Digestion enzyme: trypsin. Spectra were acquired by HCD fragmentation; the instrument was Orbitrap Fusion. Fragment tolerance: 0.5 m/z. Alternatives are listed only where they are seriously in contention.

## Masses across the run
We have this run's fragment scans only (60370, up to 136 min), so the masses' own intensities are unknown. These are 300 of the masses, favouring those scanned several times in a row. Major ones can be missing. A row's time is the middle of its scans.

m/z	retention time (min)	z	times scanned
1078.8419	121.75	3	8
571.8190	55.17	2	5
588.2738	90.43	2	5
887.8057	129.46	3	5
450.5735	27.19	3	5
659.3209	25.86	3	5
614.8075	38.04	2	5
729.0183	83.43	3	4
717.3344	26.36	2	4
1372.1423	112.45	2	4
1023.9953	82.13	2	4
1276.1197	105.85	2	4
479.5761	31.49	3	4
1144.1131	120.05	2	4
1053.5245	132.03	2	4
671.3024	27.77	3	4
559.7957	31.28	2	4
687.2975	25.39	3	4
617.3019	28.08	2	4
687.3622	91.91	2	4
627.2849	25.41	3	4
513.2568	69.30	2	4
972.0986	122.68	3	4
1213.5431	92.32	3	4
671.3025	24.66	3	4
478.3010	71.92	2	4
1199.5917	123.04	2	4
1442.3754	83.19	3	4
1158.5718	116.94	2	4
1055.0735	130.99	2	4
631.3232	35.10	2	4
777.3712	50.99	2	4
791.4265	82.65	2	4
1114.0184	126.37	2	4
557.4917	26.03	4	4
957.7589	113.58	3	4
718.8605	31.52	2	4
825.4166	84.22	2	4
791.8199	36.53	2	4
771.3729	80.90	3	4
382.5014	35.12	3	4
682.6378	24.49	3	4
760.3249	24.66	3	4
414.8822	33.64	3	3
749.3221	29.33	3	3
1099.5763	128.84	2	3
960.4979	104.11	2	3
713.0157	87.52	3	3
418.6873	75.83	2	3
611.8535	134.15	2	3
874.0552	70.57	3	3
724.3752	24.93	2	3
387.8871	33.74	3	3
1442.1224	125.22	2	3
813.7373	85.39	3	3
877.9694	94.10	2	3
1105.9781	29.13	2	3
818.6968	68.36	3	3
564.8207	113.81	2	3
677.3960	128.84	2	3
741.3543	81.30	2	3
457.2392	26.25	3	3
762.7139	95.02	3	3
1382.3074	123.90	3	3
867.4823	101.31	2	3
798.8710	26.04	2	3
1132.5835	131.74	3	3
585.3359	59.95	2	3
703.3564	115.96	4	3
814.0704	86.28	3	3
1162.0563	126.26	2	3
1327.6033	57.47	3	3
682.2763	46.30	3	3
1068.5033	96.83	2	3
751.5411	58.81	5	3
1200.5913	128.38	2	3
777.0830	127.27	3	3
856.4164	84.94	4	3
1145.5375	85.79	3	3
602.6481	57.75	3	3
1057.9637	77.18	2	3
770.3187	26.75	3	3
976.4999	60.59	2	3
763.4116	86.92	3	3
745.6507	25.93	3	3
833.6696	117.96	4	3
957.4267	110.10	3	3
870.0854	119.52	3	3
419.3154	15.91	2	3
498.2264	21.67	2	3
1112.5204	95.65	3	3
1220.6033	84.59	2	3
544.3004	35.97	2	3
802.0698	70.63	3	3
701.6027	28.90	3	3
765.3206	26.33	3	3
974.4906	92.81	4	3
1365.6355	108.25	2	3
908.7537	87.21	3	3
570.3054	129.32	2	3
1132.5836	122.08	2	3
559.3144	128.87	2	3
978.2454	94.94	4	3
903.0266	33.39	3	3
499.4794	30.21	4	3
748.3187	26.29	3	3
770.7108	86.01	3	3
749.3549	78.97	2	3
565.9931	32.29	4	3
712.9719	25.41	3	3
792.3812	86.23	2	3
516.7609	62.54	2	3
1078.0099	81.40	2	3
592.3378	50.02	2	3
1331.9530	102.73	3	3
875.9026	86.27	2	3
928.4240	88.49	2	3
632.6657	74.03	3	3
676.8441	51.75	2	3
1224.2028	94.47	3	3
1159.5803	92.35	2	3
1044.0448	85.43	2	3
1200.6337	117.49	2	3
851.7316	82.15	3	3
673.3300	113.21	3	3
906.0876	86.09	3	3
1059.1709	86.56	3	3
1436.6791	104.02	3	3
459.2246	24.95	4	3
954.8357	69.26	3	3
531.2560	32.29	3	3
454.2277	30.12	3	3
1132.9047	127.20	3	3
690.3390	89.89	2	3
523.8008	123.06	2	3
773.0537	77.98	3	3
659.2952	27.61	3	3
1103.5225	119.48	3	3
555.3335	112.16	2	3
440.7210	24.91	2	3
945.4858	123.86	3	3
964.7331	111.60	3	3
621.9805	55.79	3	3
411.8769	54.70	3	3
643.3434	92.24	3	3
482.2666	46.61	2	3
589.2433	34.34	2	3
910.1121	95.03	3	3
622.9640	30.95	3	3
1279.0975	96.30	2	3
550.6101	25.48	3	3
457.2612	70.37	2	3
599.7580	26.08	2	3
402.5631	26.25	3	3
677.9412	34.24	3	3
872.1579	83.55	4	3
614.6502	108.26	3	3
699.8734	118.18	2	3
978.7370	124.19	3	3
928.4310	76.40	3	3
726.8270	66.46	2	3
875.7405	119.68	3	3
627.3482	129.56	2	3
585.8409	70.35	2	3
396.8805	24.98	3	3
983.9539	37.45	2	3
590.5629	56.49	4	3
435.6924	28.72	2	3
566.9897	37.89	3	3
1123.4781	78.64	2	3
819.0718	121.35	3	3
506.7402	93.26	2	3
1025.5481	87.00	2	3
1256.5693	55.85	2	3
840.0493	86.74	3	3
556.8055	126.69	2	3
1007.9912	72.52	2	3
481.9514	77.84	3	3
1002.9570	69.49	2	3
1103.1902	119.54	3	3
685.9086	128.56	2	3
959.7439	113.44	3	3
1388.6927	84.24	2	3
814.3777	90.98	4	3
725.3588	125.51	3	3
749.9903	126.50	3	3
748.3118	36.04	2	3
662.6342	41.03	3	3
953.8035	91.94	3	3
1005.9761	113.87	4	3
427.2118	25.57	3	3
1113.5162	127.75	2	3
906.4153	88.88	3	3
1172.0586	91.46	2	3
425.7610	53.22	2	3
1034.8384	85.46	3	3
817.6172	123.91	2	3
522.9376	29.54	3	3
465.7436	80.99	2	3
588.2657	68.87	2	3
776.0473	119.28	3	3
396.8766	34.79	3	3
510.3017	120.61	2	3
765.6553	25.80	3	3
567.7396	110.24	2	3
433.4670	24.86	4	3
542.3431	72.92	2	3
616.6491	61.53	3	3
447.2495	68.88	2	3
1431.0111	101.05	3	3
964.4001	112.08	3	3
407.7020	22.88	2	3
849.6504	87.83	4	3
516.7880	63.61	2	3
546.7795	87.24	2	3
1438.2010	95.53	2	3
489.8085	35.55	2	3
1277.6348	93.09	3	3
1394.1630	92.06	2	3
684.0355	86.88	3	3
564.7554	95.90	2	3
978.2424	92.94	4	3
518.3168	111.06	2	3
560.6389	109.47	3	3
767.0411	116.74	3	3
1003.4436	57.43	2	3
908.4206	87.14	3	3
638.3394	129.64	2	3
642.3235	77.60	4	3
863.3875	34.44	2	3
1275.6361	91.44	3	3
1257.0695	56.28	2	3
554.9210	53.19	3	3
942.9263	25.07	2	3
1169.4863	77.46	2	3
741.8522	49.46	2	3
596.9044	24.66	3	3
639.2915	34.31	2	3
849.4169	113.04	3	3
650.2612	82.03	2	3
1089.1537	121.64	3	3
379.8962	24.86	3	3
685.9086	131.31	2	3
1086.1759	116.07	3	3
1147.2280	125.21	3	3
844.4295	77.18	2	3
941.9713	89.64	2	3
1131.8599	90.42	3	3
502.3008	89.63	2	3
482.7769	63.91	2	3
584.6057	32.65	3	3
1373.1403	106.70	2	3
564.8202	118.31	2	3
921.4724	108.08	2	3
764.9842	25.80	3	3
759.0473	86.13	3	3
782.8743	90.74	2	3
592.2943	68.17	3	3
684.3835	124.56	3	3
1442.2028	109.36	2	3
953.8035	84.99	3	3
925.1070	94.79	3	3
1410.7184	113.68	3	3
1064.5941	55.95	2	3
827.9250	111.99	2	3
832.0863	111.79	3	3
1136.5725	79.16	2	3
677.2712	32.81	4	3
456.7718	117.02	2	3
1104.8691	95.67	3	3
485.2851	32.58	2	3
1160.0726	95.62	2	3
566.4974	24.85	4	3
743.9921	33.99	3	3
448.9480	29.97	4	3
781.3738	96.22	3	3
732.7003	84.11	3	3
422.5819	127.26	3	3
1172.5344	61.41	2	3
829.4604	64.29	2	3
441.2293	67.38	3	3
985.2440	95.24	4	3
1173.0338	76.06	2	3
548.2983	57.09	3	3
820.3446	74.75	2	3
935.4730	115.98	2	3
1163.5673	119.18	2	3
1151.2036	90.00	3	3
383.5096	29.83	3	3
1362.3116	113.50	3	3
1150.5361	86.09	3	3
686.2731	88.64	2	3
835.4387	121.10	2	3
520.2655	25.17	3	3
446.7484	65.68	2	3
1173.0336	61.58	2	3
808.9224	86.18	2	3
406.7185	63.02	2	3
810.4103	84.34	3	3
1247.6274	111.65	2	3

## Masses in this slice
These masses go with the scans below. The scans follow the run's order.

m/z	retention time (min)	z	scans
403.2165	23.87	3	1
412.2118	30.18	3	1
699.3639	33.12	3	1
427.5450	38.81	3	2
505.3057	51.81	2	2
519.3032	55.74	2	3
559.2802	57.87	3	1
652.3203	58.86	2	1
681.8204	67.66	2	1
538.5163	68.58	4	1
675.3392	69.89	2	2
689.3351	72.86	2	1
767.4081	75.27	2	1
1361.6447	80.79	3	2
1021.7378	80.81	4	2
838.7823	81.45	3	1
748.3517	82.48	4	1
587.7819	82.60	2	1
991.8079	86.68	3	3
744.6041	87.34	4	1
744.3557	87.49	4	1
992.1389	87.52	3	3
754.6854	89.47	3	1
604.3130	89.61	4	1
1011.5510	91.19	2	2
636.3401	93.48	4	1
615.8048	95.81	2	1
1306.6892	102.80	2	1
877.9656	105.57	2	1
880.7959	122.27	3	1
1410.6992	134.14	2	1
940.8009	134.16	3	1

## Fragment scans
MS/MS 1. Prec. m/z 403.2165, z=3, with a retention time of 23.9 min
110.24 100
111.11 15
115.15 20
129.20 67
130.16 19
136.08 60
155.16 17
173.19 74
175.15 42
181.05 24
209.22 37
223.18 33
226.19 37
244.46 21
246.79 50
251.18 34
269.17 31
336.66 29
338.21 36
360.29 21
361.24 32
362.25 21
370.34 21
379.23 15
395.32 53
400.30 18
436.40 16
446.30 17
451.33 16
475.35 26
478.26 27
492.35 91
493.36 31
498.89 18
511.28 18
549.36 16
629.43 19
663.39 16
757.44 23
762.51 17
Sequence: SLHIQHPGYR
Match confidence: very strong, 99%
Could also be: nothing close
Peak annotations: 110.24 -> immonium H, 136.08 -> immonium Y, 173.19 -> a2, 175.15 -> y1, 226.19 -> b4²⁺, 246.79 -> y4²⁺, 336.66 -> y8³⁺, 338.21 -> y2 or b3, 379.23 -> y6²⁺, 395.32 -> y3, 451.33 -> b4, 475.35 -> y4-NH3, 492.35 -> y4, 493.36 -> y4 13C, 629.43 -> y5, 757.44 -> y6

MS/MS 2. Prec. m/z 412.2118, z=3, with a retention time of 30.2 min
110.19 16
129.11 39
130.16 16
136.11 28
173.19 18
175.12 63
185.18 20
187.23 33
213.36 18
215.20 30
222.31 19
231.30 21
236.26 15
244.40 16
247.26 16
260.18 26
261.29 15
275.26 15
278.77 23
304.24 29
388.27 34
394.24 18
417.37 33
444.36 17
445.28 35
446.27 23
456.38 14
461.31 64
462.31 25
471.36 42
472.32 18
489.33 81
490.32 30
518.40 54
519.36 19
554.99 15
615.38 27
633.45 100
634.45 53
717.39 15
Sequence: RCQTIDTLER
Match confidence: strong, 90%
Could also be: nothing close
Peak annotations: 129.11 -> a1, 175.12 -> y1, 260.18 -> b2, 304.24 -> y2, 388.27 -> b3, 417.37 -> y3, 489.33 -> b4, 490.32 -> b4 13C, 518.40 -> y4, 519.36 -> y4 13C, 615.38 -> y5-H2O, 633.45 -> y5, 634.45 -> y5 13C, 717.39 -> b6

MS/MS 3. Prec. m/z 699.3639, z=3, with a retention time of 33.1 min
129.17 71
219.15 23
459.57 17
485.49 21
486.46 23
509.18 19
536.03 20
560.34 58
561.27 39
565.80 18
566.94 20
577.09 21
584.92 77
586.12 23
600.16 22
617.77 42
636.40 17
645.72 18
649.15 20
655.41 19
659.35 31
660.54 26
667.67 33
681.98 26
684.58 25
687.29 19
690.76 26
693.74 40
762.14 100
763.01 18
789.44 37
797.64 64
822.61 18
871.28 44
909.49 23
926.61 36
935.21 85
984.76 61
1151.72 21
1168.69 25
Sequence: KVQFAPEKPGPQPS[+27.9949]AETTR
Match confidence: moderate, 80%
Could also be: something else (very weak, 20%)
Peak annotations: 459.57 -> y8²⁺, 536.03 -> y10²⁺, 577.09 -> y5, 584.92 -> y11²⁺, 645.72 -> b12-H2O²⁺ or b12-NH3²⁺, 649.15 -> y12²⁺, 693.74 -> p-H2O³⁺, 762.14 -> y14²⁺, 789.44 -> y7, 797.64 -> y15²⁺, 871.28 -> y16²⁺, 935.21 -> y17²⁺, 984.76 -> y18²⁺, 1168.69 -> y11

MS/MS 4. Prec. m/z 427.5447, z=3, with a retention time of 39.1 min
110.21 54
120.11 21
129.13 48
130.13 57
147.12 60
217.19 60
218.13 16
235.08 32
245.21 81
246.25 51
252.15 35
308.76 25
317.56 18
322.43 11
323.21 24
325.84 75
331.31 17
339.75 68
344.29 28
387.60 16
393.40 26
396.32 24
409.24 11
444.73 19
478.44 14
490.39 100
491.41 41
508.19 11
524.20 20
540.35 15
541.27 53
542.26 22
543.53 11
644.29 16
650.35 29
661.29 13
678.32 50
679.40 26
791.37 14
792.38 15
Sequence: NHACDHLPFVK
Match confidence: strong, 90%
Could also be: nothing close
Peak annotations: 110.21 -> immonium H, 120.11 -> immonium F, 129.13 -> y1-H2O, 130.13 -> y1-NH3, 147.12 -> y1, 246.25 -> y2, 252.15 -> b2, 323.21 -> b3, 339.75 -> b6²⁺, 393.40 -> y3, 396.32 -> b7²⁺, 409.24 -> b4-NH3, 444.73 -> b8²⁺, 490.39 -> y4, 491.41 -> y4 13C, 524.20 -> b5-NH3, 541.27 -> b5, 542.26 -> b5 13C, 661.29 -> b6-NH3, 678.32 -> b6, 679.40 -> b6 13C, 791.37 -> b7

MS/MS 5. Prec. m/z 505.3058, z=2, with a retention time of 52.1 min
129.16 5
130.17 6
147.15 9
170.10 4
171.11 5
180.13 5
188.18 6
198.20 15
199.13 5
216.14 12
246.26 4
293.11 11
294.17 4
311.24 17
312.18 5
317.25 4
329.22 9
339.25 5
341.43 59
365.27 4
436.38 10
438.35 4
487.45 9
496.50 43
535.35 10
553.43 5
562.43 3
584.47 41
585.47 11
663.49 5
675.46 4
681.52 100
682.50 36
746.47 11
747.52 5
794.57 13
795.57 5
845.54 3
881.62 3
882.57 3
Sequence: QSLPPGLAVK
Match confidence: very strong, 99%
Could also be: nothing close
Peak annotations: 129.16 -> y1-H2O, 130.17 -> y1-NH3, 147.15 -> y1, 188.18 -> a2, 198.20 -> b2-H2O, 216.14 -> b2, 246.26 -> y2, 293.11 -> y6²⁺, 311.24 -> b3-H2O, 317.25 -> y3, 329.22 -> b3, 341.43 -> y7²⁺, 487.45 -> y5, 496.50 -> p-H2O²⁺, 562.43 -> b6-H2O, 584.47 -> y6, 585.47 -> y6 13C, 663.49 -> y7-H2O, 675.46 -> b7-H2O, 681.52 -> y7, 682.50 -> y7 13C, 746.47 -> b8-H2O, 794.57 -> y8, 795.57 -> y8 13C, 845.54 -> b9-H2O, 881.62 -> y9

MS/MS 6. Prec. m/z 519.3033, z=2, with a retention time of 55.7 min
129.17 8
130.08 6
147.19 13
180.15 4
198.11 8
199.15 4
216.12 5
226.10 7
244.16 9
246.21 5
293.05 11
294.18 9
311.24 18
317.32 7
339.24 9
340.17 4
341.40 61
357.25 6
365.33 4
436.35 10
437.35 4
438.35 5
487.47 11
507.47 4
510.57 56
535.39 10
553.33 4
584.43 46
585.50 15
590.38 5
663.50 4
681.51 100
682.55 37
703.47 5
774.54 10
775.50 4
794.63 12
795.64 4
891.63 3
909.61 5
Relative to scan 5, the neutral mass is about 28.00 Da heavier. The peaks in common include that scan's y2, y3, y5, y6, y6²⁺, y7, y7²⁺ and y8. Moved by the same mass: scan 5's b2 to 244.16, b3 to 357.25, y9 to 909.61.
Sequence: QS[+27.9949]LPPGLAVK
Match confidence: moderate, 75%
Could also be: [+27.9949]-QSLPPGLAVK (very weak, 10%)
Peak annotations for the first candidate: 129.17 -> y1-H2O, 147.19 -> y1, 216.12 -> a2, 226.10 -> b2-H2O, 244.16 -> b2, 246.21 -> y2, 293.05 -> y6²⁺, 317.32 -> y3, 339.24 -> b3-H2O, 341.40 -> y7²⁺, 357.25 -> b3, 436.35 -> b4-H2O, 487.47 -> y5, 510.57 -> p-H2O²⁺, 584.43 -> y6, 585.50 -> y6 13C, 590.38 -> b6-H2O, 663.50 -> y7-H2O, 681.51 -> y7, 682.55 -> y7 13C, 703.47 -> b7-H2O, 774.54 -> b8-H2O, 794.63 -> y8, 795.64 -> y8 13C, 909.61 -> y9

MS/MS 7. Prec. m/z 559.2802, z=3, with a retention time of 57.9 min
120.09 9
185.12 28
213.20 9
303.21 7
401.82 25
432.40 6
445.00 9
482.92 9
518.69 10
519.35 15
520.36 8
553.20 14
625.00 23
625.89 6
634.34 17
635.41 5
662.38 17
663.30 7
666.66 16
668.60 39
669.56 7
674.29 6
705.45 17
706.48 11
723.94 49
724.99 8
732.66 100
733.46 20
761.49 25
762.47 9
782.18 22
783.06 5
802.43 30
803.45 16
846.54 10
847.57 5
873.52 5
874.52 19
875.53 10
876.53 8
Sequence: IVQSPDVIPADSEAGR, carrying a sodium ion in place of a proton (+21.982 Da) at an undetermined site
Match confidence: strong, 90%
Could also be: nothing close
Peak annotations: 213.20 -> b2, 303.21 -> y3, 401.82 -> y8²⁺, 432.40 -> y4, 519.35 -> y5, 625.00 -> y12²⁺, 634.34 -> y6, 635.41 -> y6 13C, 662.38 -> b6, 663.30 -> b6 13C, 668.60 -> y13²⁺, 705.45 -> y7, 732.66 -> y14²⁺, 761.49 -> b7, 762.47 -> b7 13C, 782.18 -> y15²⁺, 802.43 -> y8, 803.45 -> y8 13C, 874.52 -> b8, 875.53 -> b8 13C

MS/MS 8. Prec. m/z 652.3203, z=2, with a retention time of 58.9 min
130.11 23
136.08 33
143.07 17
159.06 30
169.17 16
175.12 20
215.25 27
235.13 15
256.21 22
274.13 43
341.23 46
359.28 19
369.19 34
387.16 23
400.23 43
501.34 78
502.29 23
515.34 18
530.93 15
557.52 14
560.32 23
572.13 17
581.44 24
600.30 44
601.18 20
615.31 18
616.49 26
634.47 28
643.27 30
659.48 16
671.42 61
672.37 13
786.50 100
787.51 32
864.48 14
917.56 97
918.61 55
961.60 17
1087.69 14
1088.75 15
Sequence: ESGLMN[+0.9840]AVTPQR
Match confidence: very strong, 99%
Could also be: nothing close
Peak annotations: 175.12 -> y1, 256.21 -> b3-H2O, 274.13 -> b3, 359.28 -> a4, 369.19 -> b4-H2O, 387.16 -> b4, 400.23 -> y3, 501.34 -> y4, 502.29 -> y4 13C, 600.30 -> y5, 601.18 -> y5 13C, 615.31 -> b6-H2O, 643.27 -> p-H2O²⁺, 671.42 -> y6, 672.37 -> y6 13C, 786.50 -> y7, 787.51 -> y7 13C, 917.56 -> y8, 918.61 -> y8 13C, 1087.69 -> y10

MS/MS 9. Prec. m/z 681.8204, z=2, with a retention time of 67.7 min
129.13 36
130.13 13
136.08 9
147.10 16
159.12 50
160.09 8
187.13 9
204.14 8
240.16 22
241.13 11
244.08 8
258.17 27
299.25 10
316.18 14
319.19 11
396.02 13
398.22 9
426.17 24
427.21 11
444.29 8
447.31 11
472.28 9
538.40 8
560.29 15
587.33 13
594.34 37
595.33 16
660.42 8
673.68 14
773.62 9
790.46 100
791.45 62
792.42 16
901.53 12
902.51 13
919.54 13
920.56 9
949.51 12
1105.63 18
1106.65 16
Sequence: none found

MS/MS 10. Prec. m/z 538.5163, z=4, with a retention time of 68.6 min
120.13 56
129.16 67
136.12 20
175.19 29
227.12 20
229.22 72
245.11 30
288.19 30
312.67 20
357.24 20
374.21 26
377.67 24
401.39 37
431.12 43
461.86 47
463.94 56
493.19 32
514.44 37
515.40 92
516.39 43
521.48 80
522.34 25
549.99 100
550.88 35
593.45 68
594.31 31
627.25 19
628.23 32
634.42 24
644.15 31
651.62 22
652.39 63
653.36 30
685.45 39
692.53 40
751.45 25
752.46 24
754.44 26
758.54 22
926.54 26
Sequence: WGHSAIVNTSGN[+0.9840]GDCHIILR
Match confidence: weak, 40%
Could also be: something else (weak, 60%)
Peak annotations: 175.19 -> y1, 227.12 -> b2-NH3, 288.19 -> y2, 401.39 -> y3, 463.94 -> y8²⁺, 514.44 -> y4, 521.48 -> y9²⁺, 549.99 -> y10²⁺, 593.45 -> y11²⁺, 634.42 -> y5-NH3 or b6-H2O, 644.15 -> y12²⁺, 651.62 -> y5, 652.39 -> b6, 653.36 -> b6 13C, 751.45 -> b7, 754.44 -> y6, 926.54 -> y8

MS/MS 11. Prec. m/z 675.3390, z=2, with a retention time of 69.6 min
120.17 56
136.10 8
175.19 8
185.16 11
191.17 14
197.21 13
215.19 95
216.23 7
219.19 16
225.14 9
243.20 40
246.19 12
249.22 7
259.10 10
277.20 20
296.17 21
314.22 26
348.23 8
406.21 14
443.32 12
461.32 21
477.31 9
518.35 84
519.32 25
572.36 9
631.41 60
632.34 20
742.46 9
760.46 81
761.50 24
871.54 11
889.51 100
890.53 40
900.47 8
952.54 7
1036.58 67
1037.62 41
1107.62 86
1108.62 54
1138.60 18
Sequence: EIAFEELGSQAR
Match confidence: very strong, 99%
Could also be: nothing close
Peak annotations: 120.17 -> immonium F, 175.19 -> y1, 215.19 -> a2, 225.14 -> b2-H2O, 243.20 -> b2, 246.19 -> y2, 296.17 -> b3-H2O, 314.22 -> b3, 443.32 -> b4-H2O or y4-H2O, 461.32 -> y4 or b4, 518.35 -> y5, 519.32 -> y5 13C, 572.36 -> b5-H2O, 631.41 -> y6, 632.34 -> y6 13C, 742.46 -> y7-H2O, 760.46 -> y7, 761.50 -> y7 13C, 871.54 -> y8-H2O or b8-H2O, 889.51 -> y8, 890.53 -> y8 13C, 1036.58 -> y9, 1037.62 -> y9 13C, 1107.62 -> y10, 1108.62 -> y10 13C

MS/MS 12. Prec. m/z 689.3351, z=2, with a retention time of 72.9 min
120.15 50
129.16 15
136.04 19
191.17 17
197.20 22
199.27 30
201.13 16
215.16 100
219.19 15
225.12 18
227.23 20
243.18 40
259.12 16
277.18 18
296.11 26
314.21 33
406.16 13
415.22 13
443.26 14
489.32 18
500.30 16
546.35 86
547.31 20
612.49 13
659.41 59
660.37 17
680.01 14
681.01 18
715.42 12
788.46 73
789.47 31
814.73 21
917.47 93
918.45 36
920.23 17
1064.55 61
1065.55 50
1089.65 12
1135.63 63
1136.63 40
Relative to scan 11, this peptide measures about 27.99 Da heavier. Shared peaks include that scan's b2 and b3. Shifted by that mass: scan 11's y5 to 546.35, y6 to 659.41, y7 to 788.46, y8 to 917.47, y9 to 1064.55.
Sequence: EIAFEELGS[+27.9949]QAR
Match confidence: strong, 85%
Could also be: something else (very weak, 15%)
Peak annotations: 120.15 -> immonium F, 215.16 -> a2, 225.12 -> b2-H2O, 243.18 -> b2, 296.11 -> b3-H2O, 314.21 -> b3, 443.26 -> b4-H2O, 489.32 -> y4, 546.35 -> y5, 547.31 -> y5 13C, 659.41 -> y6, 660.37 -> y6 13C, 788.46 -> y7, 789.47 -> y7 13C, 917.47 -> y8, 918.45 -> y8 13C, 1064.55 -> y9, 1065.55 -> y9 13C, 1135.63 -> y10, 1136.63 -> y10 13C

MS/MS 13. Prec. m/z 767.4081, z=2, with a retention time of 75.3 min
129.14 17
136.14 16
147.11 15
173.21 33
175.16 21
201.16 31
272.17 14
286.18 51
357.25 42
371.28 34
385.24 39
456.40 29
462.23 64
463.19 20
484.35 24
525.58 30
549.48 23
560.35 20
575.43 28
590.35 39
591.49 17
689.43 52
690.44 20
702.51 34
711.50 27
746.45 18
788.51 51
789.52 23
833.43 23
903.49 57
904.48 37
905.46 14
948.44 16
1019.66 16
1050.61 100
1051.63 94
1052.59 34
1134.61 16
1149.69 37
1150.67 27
Sequence: IGDVVFDVVKPCSR
Match confidence: strong, 90%
Could also be: nothing close
Peak annotations: 175.16 -> y1, 286.18 -> b3, 357.25 -> a4, 385.24 -> b4, 456.40 -> a5, 462.23 -> y4, 463.19 -> y4 13C, 484.35 -> b5, 575.43 -> y10²⁺, 590.35 -> y5, 591.49 -> y5 13C, 689.43 -> y6, 690.44 -> y6 13C, 746.45 -> b7, 788.51 -> y7, 789.52 -> y7 13C, 903.49 -> y8, 904.48 -> y8 13C, 1050.61 -> y9, 1149.69 -> y10, 1150.67 -> y10 13C

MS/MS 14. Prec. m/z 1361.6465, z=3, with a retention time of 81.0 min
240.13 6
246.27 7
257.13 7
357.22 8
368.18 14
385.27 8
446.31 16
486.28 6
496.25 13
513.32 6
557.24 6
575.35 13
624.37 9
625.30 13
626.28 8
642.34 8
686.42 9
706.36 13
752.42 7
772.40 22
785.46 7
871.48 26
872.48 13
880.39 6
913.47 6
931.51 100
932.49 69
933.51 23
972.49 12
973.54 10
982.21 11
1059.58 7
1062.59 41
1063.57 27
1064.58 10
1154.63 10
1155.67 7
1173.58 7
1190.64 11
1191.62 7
Sequence: TQHEEFVTSLAQQQQQQQQQQQQLQMPQMEAEVK
Match confidence: strong, 90%
Could also be: nothing close
Peak annotations: 246.27 -> y2, 357.22 -> y3-H2O, 446.31 -> y4, 496.25 -> b4, 557.24 -> y5-H2O, 575.35 -> y5, 625.30 -> b5, 686.42 -> b12²⁺, 706.36 -> y6, 772.40 -> b6, 871.48 -> b7, 872.48 -> b7 13C, 913.47 -> y8-H2O, 931.51 -> y8, 932.49 -> y8 13C, 972.49 -> b8, 973.54 -> b8 13C, 1059.58 -> b9, 1062.59 -> y9, 1063.57 -> y9 13C, 1154.63 -> b10-H2O, 1155.67 -> b10-H2O 13C, 1173.58 -> y10-NH3, 1190.64 -> y10, 1191.62 -> y10 13C

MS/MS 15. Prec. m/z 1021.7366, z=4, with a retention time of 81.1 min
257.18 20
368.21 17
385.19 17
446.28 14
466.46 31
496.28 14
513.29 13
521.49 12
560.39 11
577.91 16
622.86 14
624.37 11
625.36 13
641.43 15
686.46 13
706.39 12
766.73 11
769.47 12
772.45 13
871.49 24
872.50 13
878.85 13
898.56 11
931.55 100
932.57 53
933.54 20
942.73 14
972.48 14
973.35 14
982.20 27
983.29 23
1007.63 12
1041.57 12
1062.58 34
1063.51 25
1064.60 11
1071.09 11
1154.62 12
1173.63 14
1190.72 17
Sequence: TQHEEFVTSLAQQQQQQQQQQQQLQMPQMEAEVK picked at isotope +1
Match confidence: very weak, 30%
Could also be: TQHEEFVTSLAQQ[+0.9840]QQQQQQQQQQLQMPQMEAEVK (very weak, 10%); TQHEEFVTSLAQQQQ[+0.9840]QQQQQQQQLQMPQMEAEVK (very weak, 10%); TQHEEFVTSLAQQQ[+0.9840]QQQQQQQQQLQMPQMEAEVK (very weak, 10%); something else (weak, 40%)
Peak annotations for the first candidate: 446.28 -> y4, 466.46 -> y8²⁺, 496.28 -> b4, 625.36 -> b5, 686.46 -> b12²⁺, 706.39 -> y6, 772.45 -> b6, 871.49 -> b7, 872.50 -> b7 13C, 931.55 -> y8, 932.57 -> y8 13C, 942.73 -> b16²⁺, 972.48 -> b8, 1041.57 -> b9-H2O, 1062.58 -> y9, 1063.51 -> y9 13C, 1154.62 -> b10-H2O, 1173.63 -> y10-NH3, 1190.72 -> y10

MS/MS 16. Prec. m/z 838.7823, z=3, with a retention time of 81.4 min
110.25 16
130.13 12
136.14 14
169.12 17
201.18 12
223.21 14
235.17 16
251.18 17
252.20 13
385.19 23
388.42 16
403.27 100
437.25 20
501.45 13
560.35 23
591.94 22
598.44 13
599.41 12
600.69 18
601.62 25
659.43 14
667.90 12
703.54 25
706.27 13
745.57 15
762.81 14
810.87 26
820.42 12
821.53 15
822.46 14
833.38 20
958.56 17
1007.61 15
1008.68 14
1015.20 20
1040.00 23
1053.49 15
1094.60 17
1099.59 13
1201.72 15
Sequence: SIVHPSYNSNTLNNDIMLIKLK
Match confidence: strong, 90%
Could also be: nothing close
Peak annotations: 110.25 -> immonium H, 130.13 -> y1-NH3, 136.14 -> immonium Y, 201.18 -> b2, 251.18 -> y4²⁺, 388.42 -> y3, 437.25 -> b4, 501.45 -> y4, 591.94 -> b11-H2O²⁺, 600.69 -> b11²⁺, 601.62 -> y10²⁺, 745.57 -> y6, 1007.61 -> b18²⁺, 1040.00 -> y18²⁺, 1099.59 -> b10, 1201.72 -> y10

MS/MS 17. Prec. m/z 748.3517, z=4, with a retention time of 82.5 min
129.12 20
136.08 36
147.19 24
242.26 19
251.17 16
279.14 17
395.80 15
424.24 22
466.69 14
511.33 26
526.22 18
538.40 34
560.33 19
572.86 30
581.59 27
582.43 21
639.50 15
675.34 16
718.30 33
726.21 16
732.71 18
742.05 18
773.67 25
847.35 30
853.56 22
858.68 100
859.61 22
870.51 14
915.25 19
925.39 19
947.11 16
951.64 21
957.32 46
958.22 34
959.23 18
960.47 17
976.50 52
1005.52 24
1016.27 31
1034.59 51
Sequence: RHCM[+15.9949]MN[+0.9840]GLDSIGLTLQHDDAIAAYEAK
Match confidence: weak, 40%
Could also be: RHCMM[+15.9949]N[+0.9840]GLDSIGLTLQHDDAIAAYEAK (weak, 40%); something else (very weak, 20%)
Peak annotations for the first candidate: 129.12 -> a1 or y1-H2O, 136.08 -> immonium Y, 147.19 -> y1, 395.80 -> b6²⁺, 424.24 -> b7²⁺, 526.22 -> b4-H2O, 538.40 -> b9²⁺, 572.86 -> y16³⁺, 581.59 -> y5 or b10²⁺, 639.50 -> y18³⁺, 675.34 -> b5, 773.67 -> y14²⁺, 847.35 -> b7, 858.68 -> y16²⁺, 915.25 -> y17²⁺, 925.39 -> b25³⁺, 951.64 -> y9, 1016.27 -> y19²⁺

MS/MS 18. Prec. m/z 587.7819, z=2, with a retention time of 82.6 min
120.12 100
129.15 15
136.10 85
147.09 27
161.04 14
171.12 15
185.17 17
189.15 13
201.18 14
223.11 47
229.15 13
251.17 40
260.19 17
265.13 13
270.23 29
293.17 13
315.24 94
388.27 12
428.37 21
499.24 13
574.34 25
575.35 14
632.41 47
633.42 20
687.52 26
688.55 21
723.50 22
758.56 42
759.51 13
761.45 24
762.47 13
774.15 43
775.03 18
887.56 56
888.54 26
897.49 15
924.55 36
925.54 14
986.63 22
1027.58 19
Sequence: FCYEGFLPAK
Match confidence: strong, 90%
Could also be: nothing close
Peak annotations: 129.15 -> y1-H2O, 136.10 -> immonium Y, 147.09 -> y1, 201.18 -> y2-NH3, 223.11 -> a2, 251.17 -> b2, 315.24 -> y3, 428.37 -> y4, 632.41 -> y6, 633.42 -> y6 13C, 761.45 -> y7, 762.47 -> y7 13C, 924.55 -> y8, 925.54 -> y8 13C, 1027.58 -> y9

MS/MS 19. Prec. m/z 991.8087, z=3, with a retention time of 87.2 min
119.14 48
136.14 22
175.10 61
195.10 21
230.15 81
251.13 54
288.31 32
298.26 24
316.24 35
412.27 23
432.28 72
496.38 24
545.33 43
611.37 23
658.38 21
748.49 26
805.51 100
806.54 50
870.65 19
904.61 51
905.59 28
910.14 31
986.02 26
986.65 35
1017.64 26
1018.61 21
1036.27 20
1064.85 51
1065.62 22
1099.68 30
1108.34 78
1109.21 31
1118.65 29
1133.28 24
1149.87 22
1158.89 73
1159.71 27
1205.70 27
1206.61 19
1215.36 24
Sequence: unidentified

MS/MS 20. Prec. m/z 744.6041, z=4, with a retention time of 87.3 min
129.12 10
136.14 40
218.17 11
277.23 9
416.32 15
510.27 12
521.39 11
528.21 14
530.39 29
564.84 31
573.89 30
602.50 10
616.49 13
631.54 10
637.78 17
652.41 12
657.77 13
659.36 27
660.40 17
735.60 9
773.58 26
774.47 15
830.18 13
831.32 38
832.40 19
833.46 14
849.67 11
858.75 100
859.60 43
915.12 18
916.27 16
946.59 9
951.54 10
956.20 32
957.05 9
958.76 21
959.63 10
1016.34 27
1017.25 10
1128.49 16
Sequence: RHCMMN[+0.9840]GLDSIGLTLQHDDAIAAYEAK picked at isotope +1
Match confidence: strong, 90%
Could also be: nothing close
Peak annotations: 129.12 -> a1 or y1-H2O, 136.14 -> immonium Y, 218.17 -> y2, 277.23 -> b2-NH3, 416.32 -> b7²⁺, 510.27 -> y4, 528.21 -> b4, 530.39 -> b9²⁺, 573.89 -> b10²⁺, 602.50 -> y11²⁺, 652.41 -> y6, 659.36 -> b5, 773.58 -> y14²⁺, 830.18 -> y15²⁺, 831.32 -> b7, 832.40 -> b7 13C, 849.67 -> y16-H2O²⁺, 858.75 -> y16²⁺, 915.12 -> y17²⁺, 951.54 -> y9, 958.76 -> y18²⁺, 1016.34 -> y19²⁺, 1128.49 -> b10-H2O

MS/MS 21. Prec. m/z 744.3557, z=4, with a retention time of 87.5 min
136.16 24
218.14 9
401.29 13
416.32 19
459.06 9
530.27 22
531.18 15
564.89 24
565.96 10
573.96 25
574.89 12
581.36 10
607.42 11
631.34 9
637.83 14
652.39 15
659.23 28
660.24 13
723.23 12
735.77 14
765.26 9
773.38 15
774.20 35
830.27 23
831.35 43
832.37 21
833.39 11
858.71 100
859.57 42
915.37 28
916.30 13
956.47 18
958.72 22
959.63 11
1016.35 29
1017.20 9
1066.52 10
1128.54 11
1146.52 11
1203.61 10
Sequence: RHCMMN[+0.9840]GLDSIGLTLQHDDAIAAYEAK
Match confidence: moderate, 75%
Could also be: something else (very weak, 25%)
Peak annotations: 136.16 -> immonium Y, 218.14 -> y2, 416.32 -> b7²⁺, 530.27 -> b9²⁺, 573.96 -> b10²⁺, 581.36 -> y5, 652.39 -> y6, 659.23 -> b5, 660.24 -> b5 13C, 723.23 -> y13²⁺, 765.26 -> y7, 773.38 -> y14²⁺, 774.20 -> b6, 830.27 -> y15²⁺, 831.35 -> b7, 832.37 -> b7 13C, 858.71 -> y16²⁺, 915.37 -> y17²⁺, 958.72 -> y18²⁺, 1016.35 -> y19²⁺, 1066.52 -> y10, 1128.54 -> b10-H2O, 1146.52 -> b10, 1203.61 -> y11

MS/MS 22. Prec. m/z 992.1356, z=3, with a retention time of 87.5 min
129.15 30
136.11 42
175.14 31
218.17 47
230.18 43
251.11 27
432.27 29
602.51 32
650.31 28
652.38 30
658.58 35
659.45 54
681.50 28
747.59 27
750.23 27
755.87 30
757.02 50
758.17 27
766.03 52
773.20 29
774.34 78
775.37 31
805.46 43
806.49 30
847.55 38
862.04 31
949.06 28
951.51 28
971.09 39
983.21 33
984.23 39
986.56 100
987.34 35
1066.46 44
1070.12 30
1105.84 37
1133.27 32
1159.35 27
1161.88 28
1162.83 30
Sequence: RHCMMN[+0.9840]GLDSIGLTLQHDDAIAAYEAK
Match confidence: strong, 85%
Could also be: something else (very weak, 15%)
Peak annotations: 129.15 -> a1 or y1-H2O, 136.11 -> immonium Y, 218.17 -> y2, 602.51 -> y11²⁺, 652.38 -> y6, 757.02 -> b14-H2O²⁺, 766.03 -> b14²⁺, 773.20 -> y14²⁺ or y22³⁺, 774.34 -> b6, 775.37 -> b6 13C, 951.51 -> y9, 986.56 -> p-H2O³⁺, 1066.46 -> y10, 1070.12 -> b19²⁺, 1105.84 -> b20²⁺, 1161.88 -> b21²⁺

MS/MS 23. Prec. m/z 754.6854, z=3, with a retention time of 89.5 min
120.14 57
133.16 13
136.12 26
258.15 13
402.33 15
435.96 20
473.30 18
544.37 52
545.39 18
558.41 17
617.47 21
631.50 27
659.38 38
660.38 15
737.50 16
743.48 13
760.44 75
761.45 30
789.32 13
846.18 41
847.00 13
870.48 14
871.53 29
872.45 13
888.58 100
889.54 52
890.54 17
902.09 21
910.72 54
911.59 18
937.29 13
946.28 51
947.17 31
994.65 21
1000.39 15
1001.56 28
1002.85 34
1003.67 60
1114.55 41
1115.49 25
Sequence: SGLNAENYENFIQTDAAINR with a sodium ion in place of a proton (+21.982 Da) (unlocalised)
Match confidence: strong, 90%
Could also be: nothing close
Peak annotations: 120.14 -> immonium F, 136.12 -> immonium Y, 258.15 -> b3, 402.33 -> y3, 473.30 -> y4, 544.37 -> y5, 545.39 -> y5 13C, 631.50 -> b11²⁺, 659.38 -> y6, 660.38 -> y6 13C, 760.44 -> y7, 761.45 -> y7 13C, 789.32 -> y13²⁺, 846.18 -> y14²⁺, 870.48 -> y8-H2O, 871.53 -> y8-NH3, 872.45 -> y8-NH3 13C, 888.58 -> y8, 889.54 -> y8 13C, 910.72 -> y15²⁺, 946.28 -> y16²⁺, 1000.39 -> b9, 1001.56 -> y9, 1002.85 -> y17²⁺, 1114.55 -> b10, 1115.49 -> b10 13C

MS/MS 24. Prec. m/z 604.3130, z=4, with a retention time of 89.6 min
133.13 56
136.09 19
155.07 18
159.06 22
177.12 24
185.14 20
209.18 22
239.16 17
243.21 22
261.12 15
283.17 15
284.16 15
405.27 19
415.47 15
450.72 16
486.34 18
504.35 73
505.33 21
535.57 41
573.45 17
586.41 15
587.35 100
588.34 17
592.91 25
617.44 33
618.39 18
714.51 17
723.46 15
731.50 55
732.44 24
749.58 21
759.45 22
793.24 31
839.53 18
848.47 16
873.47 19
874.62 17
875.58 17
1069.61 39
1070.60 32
Sequence: HAPVVLNVSALEDPVNWSAMHK
Match confidence: very strong, 99%
Could also be: nothing close
Peak annotations: 159.06 -> immonium W, 209.18 -> b2, 405.27 -> b4, 486.34 -> y4, 504.35 -> b5, 505.33 -> b5 13C, 535.57 -> y9²⁺, 573.45 -> y5, 592.91 -> y10²⁺, 617.44 -> b6, 618.39 -> b6 13C, 731.50 -> b7, 732.44 -> b7 13C, 749.58 -> y13²⁺, 759.45 -> y6, 793.24 -> y14²⁺, 873.47 -> y7, 1069.61 -> y9, 1070.60 -> y9 13C

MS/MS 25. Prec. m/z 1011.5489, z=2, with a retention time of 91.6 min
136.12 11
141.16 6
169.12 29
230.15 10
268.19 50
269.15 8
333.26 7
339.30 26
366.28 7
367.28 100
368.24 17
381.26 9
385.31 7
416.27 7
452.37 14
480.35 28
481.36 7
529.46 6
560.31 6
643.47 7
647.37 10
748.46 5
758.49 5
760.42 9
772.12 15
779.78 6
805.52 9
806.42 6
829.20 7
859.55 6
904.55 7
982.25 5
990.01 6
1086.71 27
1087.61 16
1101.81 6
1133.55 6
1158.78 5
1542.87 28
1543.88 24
Sequence: PAVVIPTNEELVIAQDASR
Match confidence: very strong, 99%
Could also be: nothing close
Peak annotations: 141.16 -> a2, 169.12 -> b2, 268.19 -> b3, 333.26 -> y3, 339.30 -> a4, 367.28 -> b4, 368.24 -> b4 13C, 452.37 -> a5, 480.35 -> b5, 481.36 -> b5 13C, 560.31 -> b6-NH3, 647.37 -> y6, 760.42 -> y7, 772.12 -> y14²⁺, 859.55 -> y8, 904.55 -> b9-NH3, 1101.81 -> y10, 1542.87 -> y14, 1543.88 -> y14 13C

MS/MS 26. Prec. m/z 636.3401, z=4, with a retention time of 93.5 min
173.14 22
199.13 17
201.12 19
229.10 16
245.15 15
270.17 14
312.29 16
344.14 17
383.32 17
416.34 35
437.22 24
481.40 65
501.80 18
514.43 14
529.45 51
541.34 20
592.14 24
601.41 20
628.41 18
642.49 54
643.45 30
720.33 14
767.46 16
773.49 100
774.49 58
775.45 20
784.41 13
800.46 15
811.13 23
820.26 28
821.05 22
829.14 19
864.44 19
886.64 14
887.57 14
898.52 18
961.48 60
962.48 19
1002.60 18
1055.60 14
Compared with scan 16, this peptide measures about 28.01 Da heavier. Recurring here: scan 16's b2 and b4. Moved by the same mass: scan 16's y3 to 416.34, y4 to 529.45, y6 to 773.49.
Sequence: SIVHPSYNSNTLNNDIMLIK[+27.9949]LK
Match confidence: strong, 90%
Could also be: nothing close
Peak annotations: 173.14 -> a2, 201.12 -> b2, 416.34 -> y3, 437.22 -> b4, 529.45 -> y4, 642.49 -> y5, 773.49 -> y6, 774.49 -> y6 13C, 784.41 -> b7, 829.14 -> b15²⁺, 886.64 -> y7, 898.52 -> b8, 961.48 -> y16²⁺

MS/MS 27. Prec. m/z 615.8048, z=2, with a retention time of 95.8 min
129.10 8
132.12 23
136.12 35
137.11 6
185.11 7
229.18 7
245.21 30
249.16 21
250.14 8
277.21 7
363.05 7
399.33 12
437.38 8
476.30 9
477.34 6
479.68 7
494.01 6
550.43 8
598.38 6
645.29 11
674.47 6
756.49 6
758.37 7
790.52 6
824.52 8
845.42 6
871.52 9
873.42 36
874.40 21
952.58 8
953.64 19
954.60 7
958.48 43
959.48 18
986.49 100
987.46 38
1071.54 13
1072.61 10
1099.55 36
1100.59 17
Sequence: DDEERPMILI
Match confidence: very strong, 98%
Could also be: nothing close
Peak annotations: 132.12 -> y1, 245.21 -> y2, 437.38 -> b7²⁺, 550.43 -> b9²⁺, 645.29 -> b5, 845.42 -> a7, 871.52 -> y7, 873.42 -> b7, 874.40 -> b7 13C, 958.48 -> a8, 986.49 -> b8, 987.46 -> b8 13C, 1071.54 -> a9, 1099.55 -> b9, 1100.59 -> b9 13C

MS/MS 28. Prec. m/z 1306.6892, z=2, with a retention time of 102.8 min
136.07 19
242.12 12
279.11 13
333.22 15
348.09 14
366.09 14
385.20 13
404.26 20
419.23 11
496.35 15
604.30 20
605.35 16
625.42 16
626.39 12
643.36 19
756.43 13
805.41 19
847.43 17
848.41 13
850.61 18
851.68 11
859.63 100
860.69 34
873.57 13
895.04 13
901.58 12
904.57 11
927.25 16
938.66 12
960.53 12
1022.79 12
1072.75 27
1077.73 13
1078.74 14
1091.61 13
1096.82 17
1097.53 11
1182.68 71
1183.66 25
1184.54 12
Sequence: IAGLDVGADDYLVKPFALEELHAR
Match confidence: strong, 90%
Could also be: nothing close
Peak annotations: 136.07 -> immonium Y, 242.12 -> b3, 496.35 -> y4, 625.42 -> y5, 873.57 -> b17²⁺, 927.25 -> b10, 938.66 -> y8, 1022.79 -> y18²⁺, 1182.68 -> y10, 1183.66 -> y10 13C

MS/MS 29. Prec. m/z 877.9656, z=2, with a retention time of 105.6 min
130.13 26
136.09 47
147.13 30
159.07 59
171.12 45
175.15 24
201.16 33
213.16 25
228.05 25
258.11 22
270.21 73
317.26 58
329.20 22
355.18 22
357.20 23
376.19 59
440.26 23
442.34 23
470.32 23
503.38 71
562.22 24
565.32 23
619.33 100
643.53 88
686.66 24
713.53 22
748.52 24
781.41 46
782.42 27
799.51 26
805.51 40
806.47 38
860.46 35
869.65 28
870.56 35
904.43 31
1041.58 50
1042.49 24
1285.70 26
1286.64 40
Sequence: GLVLSPFGNASFAGVYR
Match confidence: very strong, 99%
Could also be: nothing close
Peak annotations: 136.09 -> immonium Y, 171.12 -> b2, 175.15 -> y1, 270.21 -> b3, 442.34 -> a5, 470.32 -> b5, 565.32 -> y5, 643.53 -> y12²⁺, 799.51 -> y7, 870.56 -> y8, 1041.58 -> y10, 1042.49 -> y10 13C, 1285.70 -> y12

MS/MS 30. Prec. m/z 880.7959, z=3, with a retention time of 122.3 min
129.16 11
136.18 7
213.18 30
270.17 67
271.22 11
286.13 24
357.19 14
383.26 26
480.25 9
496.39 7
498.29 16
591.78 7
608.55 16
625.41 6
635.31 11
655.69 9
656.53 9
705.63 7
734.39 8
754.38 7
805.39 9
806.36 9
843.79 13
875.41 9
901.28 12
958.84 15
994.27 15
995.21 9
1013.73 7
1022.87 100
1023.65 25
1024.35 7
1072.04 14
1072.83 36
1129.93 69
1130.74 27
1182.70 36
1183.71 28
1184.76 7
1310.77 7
Relative to scan 28, this peptide measures about 28.00 Da heavier. Recurring here: that scan's y4, y5, y10 and y18²⁺. Shifted by that mass: scan 28's b3 to 270.17.
Sequence: [+27.9949]-IAGLDVGADDYLVKPFALEELHAR
Match confidence: strong, 85%
Could also be: something else (very weak, 15%)
Peak annotations: 136.18 -> immonium Y, 213.18 -> b2, 270.17 -> b3, 383.26 -> y3 or b4, 480.25 -> b5-H2O, 496.39 -> y4, 498.29 -> b5, 591.78 -> y10²⁺, 625.41 -> y5, 705.63 -> y12²⁺, 754.38 -> y6, 843.79 -> y14²⁺, 901.28 -> y15²⁺, 958.84 -> y16²⁺, 994.27 -> y17²⁺, 1013.73 -> y18-H2O²⁺, 1022.87 -> y18²⁺, 1072.04 -> y19²⁺, 1129.93 -> y20²⁺ or b21²⁺, 1182.70 -> y10, 1183.71 -> y10 13C, 1310.77 -> y11

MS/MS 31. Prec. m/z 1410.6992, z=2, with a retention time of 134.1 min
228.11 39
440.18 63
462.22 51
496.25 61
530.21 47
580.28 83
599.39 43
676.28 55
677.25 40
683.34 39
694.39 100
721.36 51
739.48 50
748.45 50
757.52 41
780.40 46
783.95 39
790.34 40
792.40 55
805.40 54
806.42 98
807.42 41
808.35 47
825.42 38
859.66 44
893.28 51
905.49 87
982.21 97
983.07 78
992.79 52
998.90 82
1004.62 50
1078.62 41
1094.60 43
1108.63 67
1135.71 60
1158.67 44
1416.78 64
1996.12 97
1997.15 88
Sequence: MENSSYLPNPLASPALMVLASTAEASR
Match confidence: strong, 90%
Could also be: nothing close
Peak annotations: 462.22 -> y4 or b4, 721.36 -> y7, 792.40 -> y8, 808.35 -> b7-NH3, 825.42 -> b7, 893.28 -> y18²⁺, 905.49 -> y9, 998.90 -> y20²⁺, 1004.62 -> y10, 1135.71 -> y11, 1416.78 -> y14, 1996.12 -> y20, 1997.15 -> y20 13C

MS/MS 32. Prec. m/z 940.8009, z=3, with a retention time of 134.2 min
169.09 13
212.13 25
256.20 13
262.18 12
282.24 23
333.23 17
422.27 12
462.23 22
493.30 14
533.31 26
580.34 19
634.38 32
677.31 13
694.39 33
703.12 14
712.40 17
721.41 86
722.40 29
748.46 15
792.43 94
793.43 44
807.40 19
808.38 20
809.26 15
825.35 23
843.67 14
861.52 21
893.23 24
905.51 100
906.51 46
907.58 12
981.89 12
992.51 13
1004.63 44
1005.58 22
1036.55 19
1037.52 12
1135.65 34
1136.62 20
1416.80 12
The same neutral mass as scan 31, in a different charge state and at about the same time. Shared peaks include scan 31's b7, y7, y8, y9, y10, y11, y14 and y18²⁺.
Sequence: MENSSYLPNPLASPALMVLASTAEASR
Match confidence: very strong, 99%
Could also be: nothing close
Peak annotations: 262.18 -> y2, 333.23 -> y3, 462.23 -> b4 or y4, 533.31 -> y5, 634.38 -> y6, 703.12 -> b13²⁺, 712.40 -> b6, 721.41 -> y7, 722.40 -> y7 13C, 792.43 -> y8, 793.43 -> y8 13C, 807.40 -> b7-H2O, 808.38 -> b7-NH3, 825.35 -> b7, 843.67 -> b16²⁺, 893.23 -> y18²⁺, 905.51 -> y9, 906.51 -> y9 13C, 1004.63 -> y10, 1005.58 -> y10 13C, 1036.55 -> b9, 1037.52 -> b9 13C, 1135.65 -> y11, 1416.80 -> y14

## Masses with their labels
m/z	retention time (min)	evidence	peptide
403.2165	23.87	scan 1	SLHIQHPGYR
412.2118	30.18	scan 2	RCQTIDTLER
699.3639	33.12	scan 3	KVQFAPEKPGPQPS[+27.9949]AETTR (uncertain)
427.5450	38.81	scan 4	NHACDHLPFVK
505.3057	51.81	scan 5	QSLPPGLAVK
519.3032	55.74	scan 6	QS[+27.9949]LPPGLAVK (site uncertain)
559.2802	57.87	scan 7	IVQSPDVIPADSEAGR + a sodium ion in place of a proton (+21.982 Da) (site open)
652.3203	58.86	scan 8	ESGLMN[+0.9840]AVTPQR
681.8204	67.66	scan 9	no label
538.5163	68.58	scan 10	WGHSAIVNTSGN[+0.9840]GDCHIILR (only a guess)
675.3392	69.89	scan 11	EIAFEELGSQAR
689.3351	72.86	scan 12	EIAFEELGS[+27.9949]QAR
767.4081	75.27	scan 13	IGDVVFDVVKPCSR
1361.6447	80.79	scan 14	TQHEEFVTSLAQQQQQQQQQQQQLQMPQMEAEVK
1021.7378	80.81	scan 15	TQHEEFVTSLAQQQQQQQQQQQQLQMPQMEAEVK picked at isotope +1 (only a guess)
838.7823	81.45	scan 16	SIVHPSYNSNTLNNDIMLIKLK
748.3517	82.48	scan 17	RHCM[+15.9949]MN[+0.9840]GLDSIGLTLQHDDAIAAYEAK (only a guess)
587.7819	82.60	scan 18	FCYEGFLPAK
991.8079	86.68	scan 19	no label
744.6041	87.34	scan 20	RHCMMN[+0.9840]GLDSIGLTLQHDDAIAAYEAK picked at isotope +1
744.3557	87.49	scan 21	RHCMMN[+0.9840]GLDSIGLTLQHDDAIAAYEAK (uncertain)
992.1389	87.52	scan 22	RHCMMN[+0.9840]GLDSIGLTLQHDDAIAAYEAK
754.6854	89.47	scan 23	SGLNAENYENFIQTDAAINR + a sodium ion in place of a proton (+21.982 Da) (site open)
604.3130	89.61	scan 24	HAPVVLNVSALEDPVNWSAMHK
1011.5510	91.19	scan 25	PAVVIPTNEELVIAQDASR
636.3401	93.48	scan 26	SIVHPSYNSNTLNNDIMLIK[+27.9949]LK
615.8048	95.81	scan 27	DDEERPMILI
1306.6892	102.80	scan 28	IAGLDVGADDYLVKPFALEELHAR
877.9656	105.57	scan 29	GLVLSPFGNASFAGVYR
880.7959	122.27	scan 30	[+27.9949]-IAGLDVGADDYLVKPFALEELHAR
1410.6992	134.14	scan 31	MENSSYLPNPLASPALMVLASTAEASR
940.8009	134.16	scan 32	MENSSYLPNPLASPALMVLASTAEASR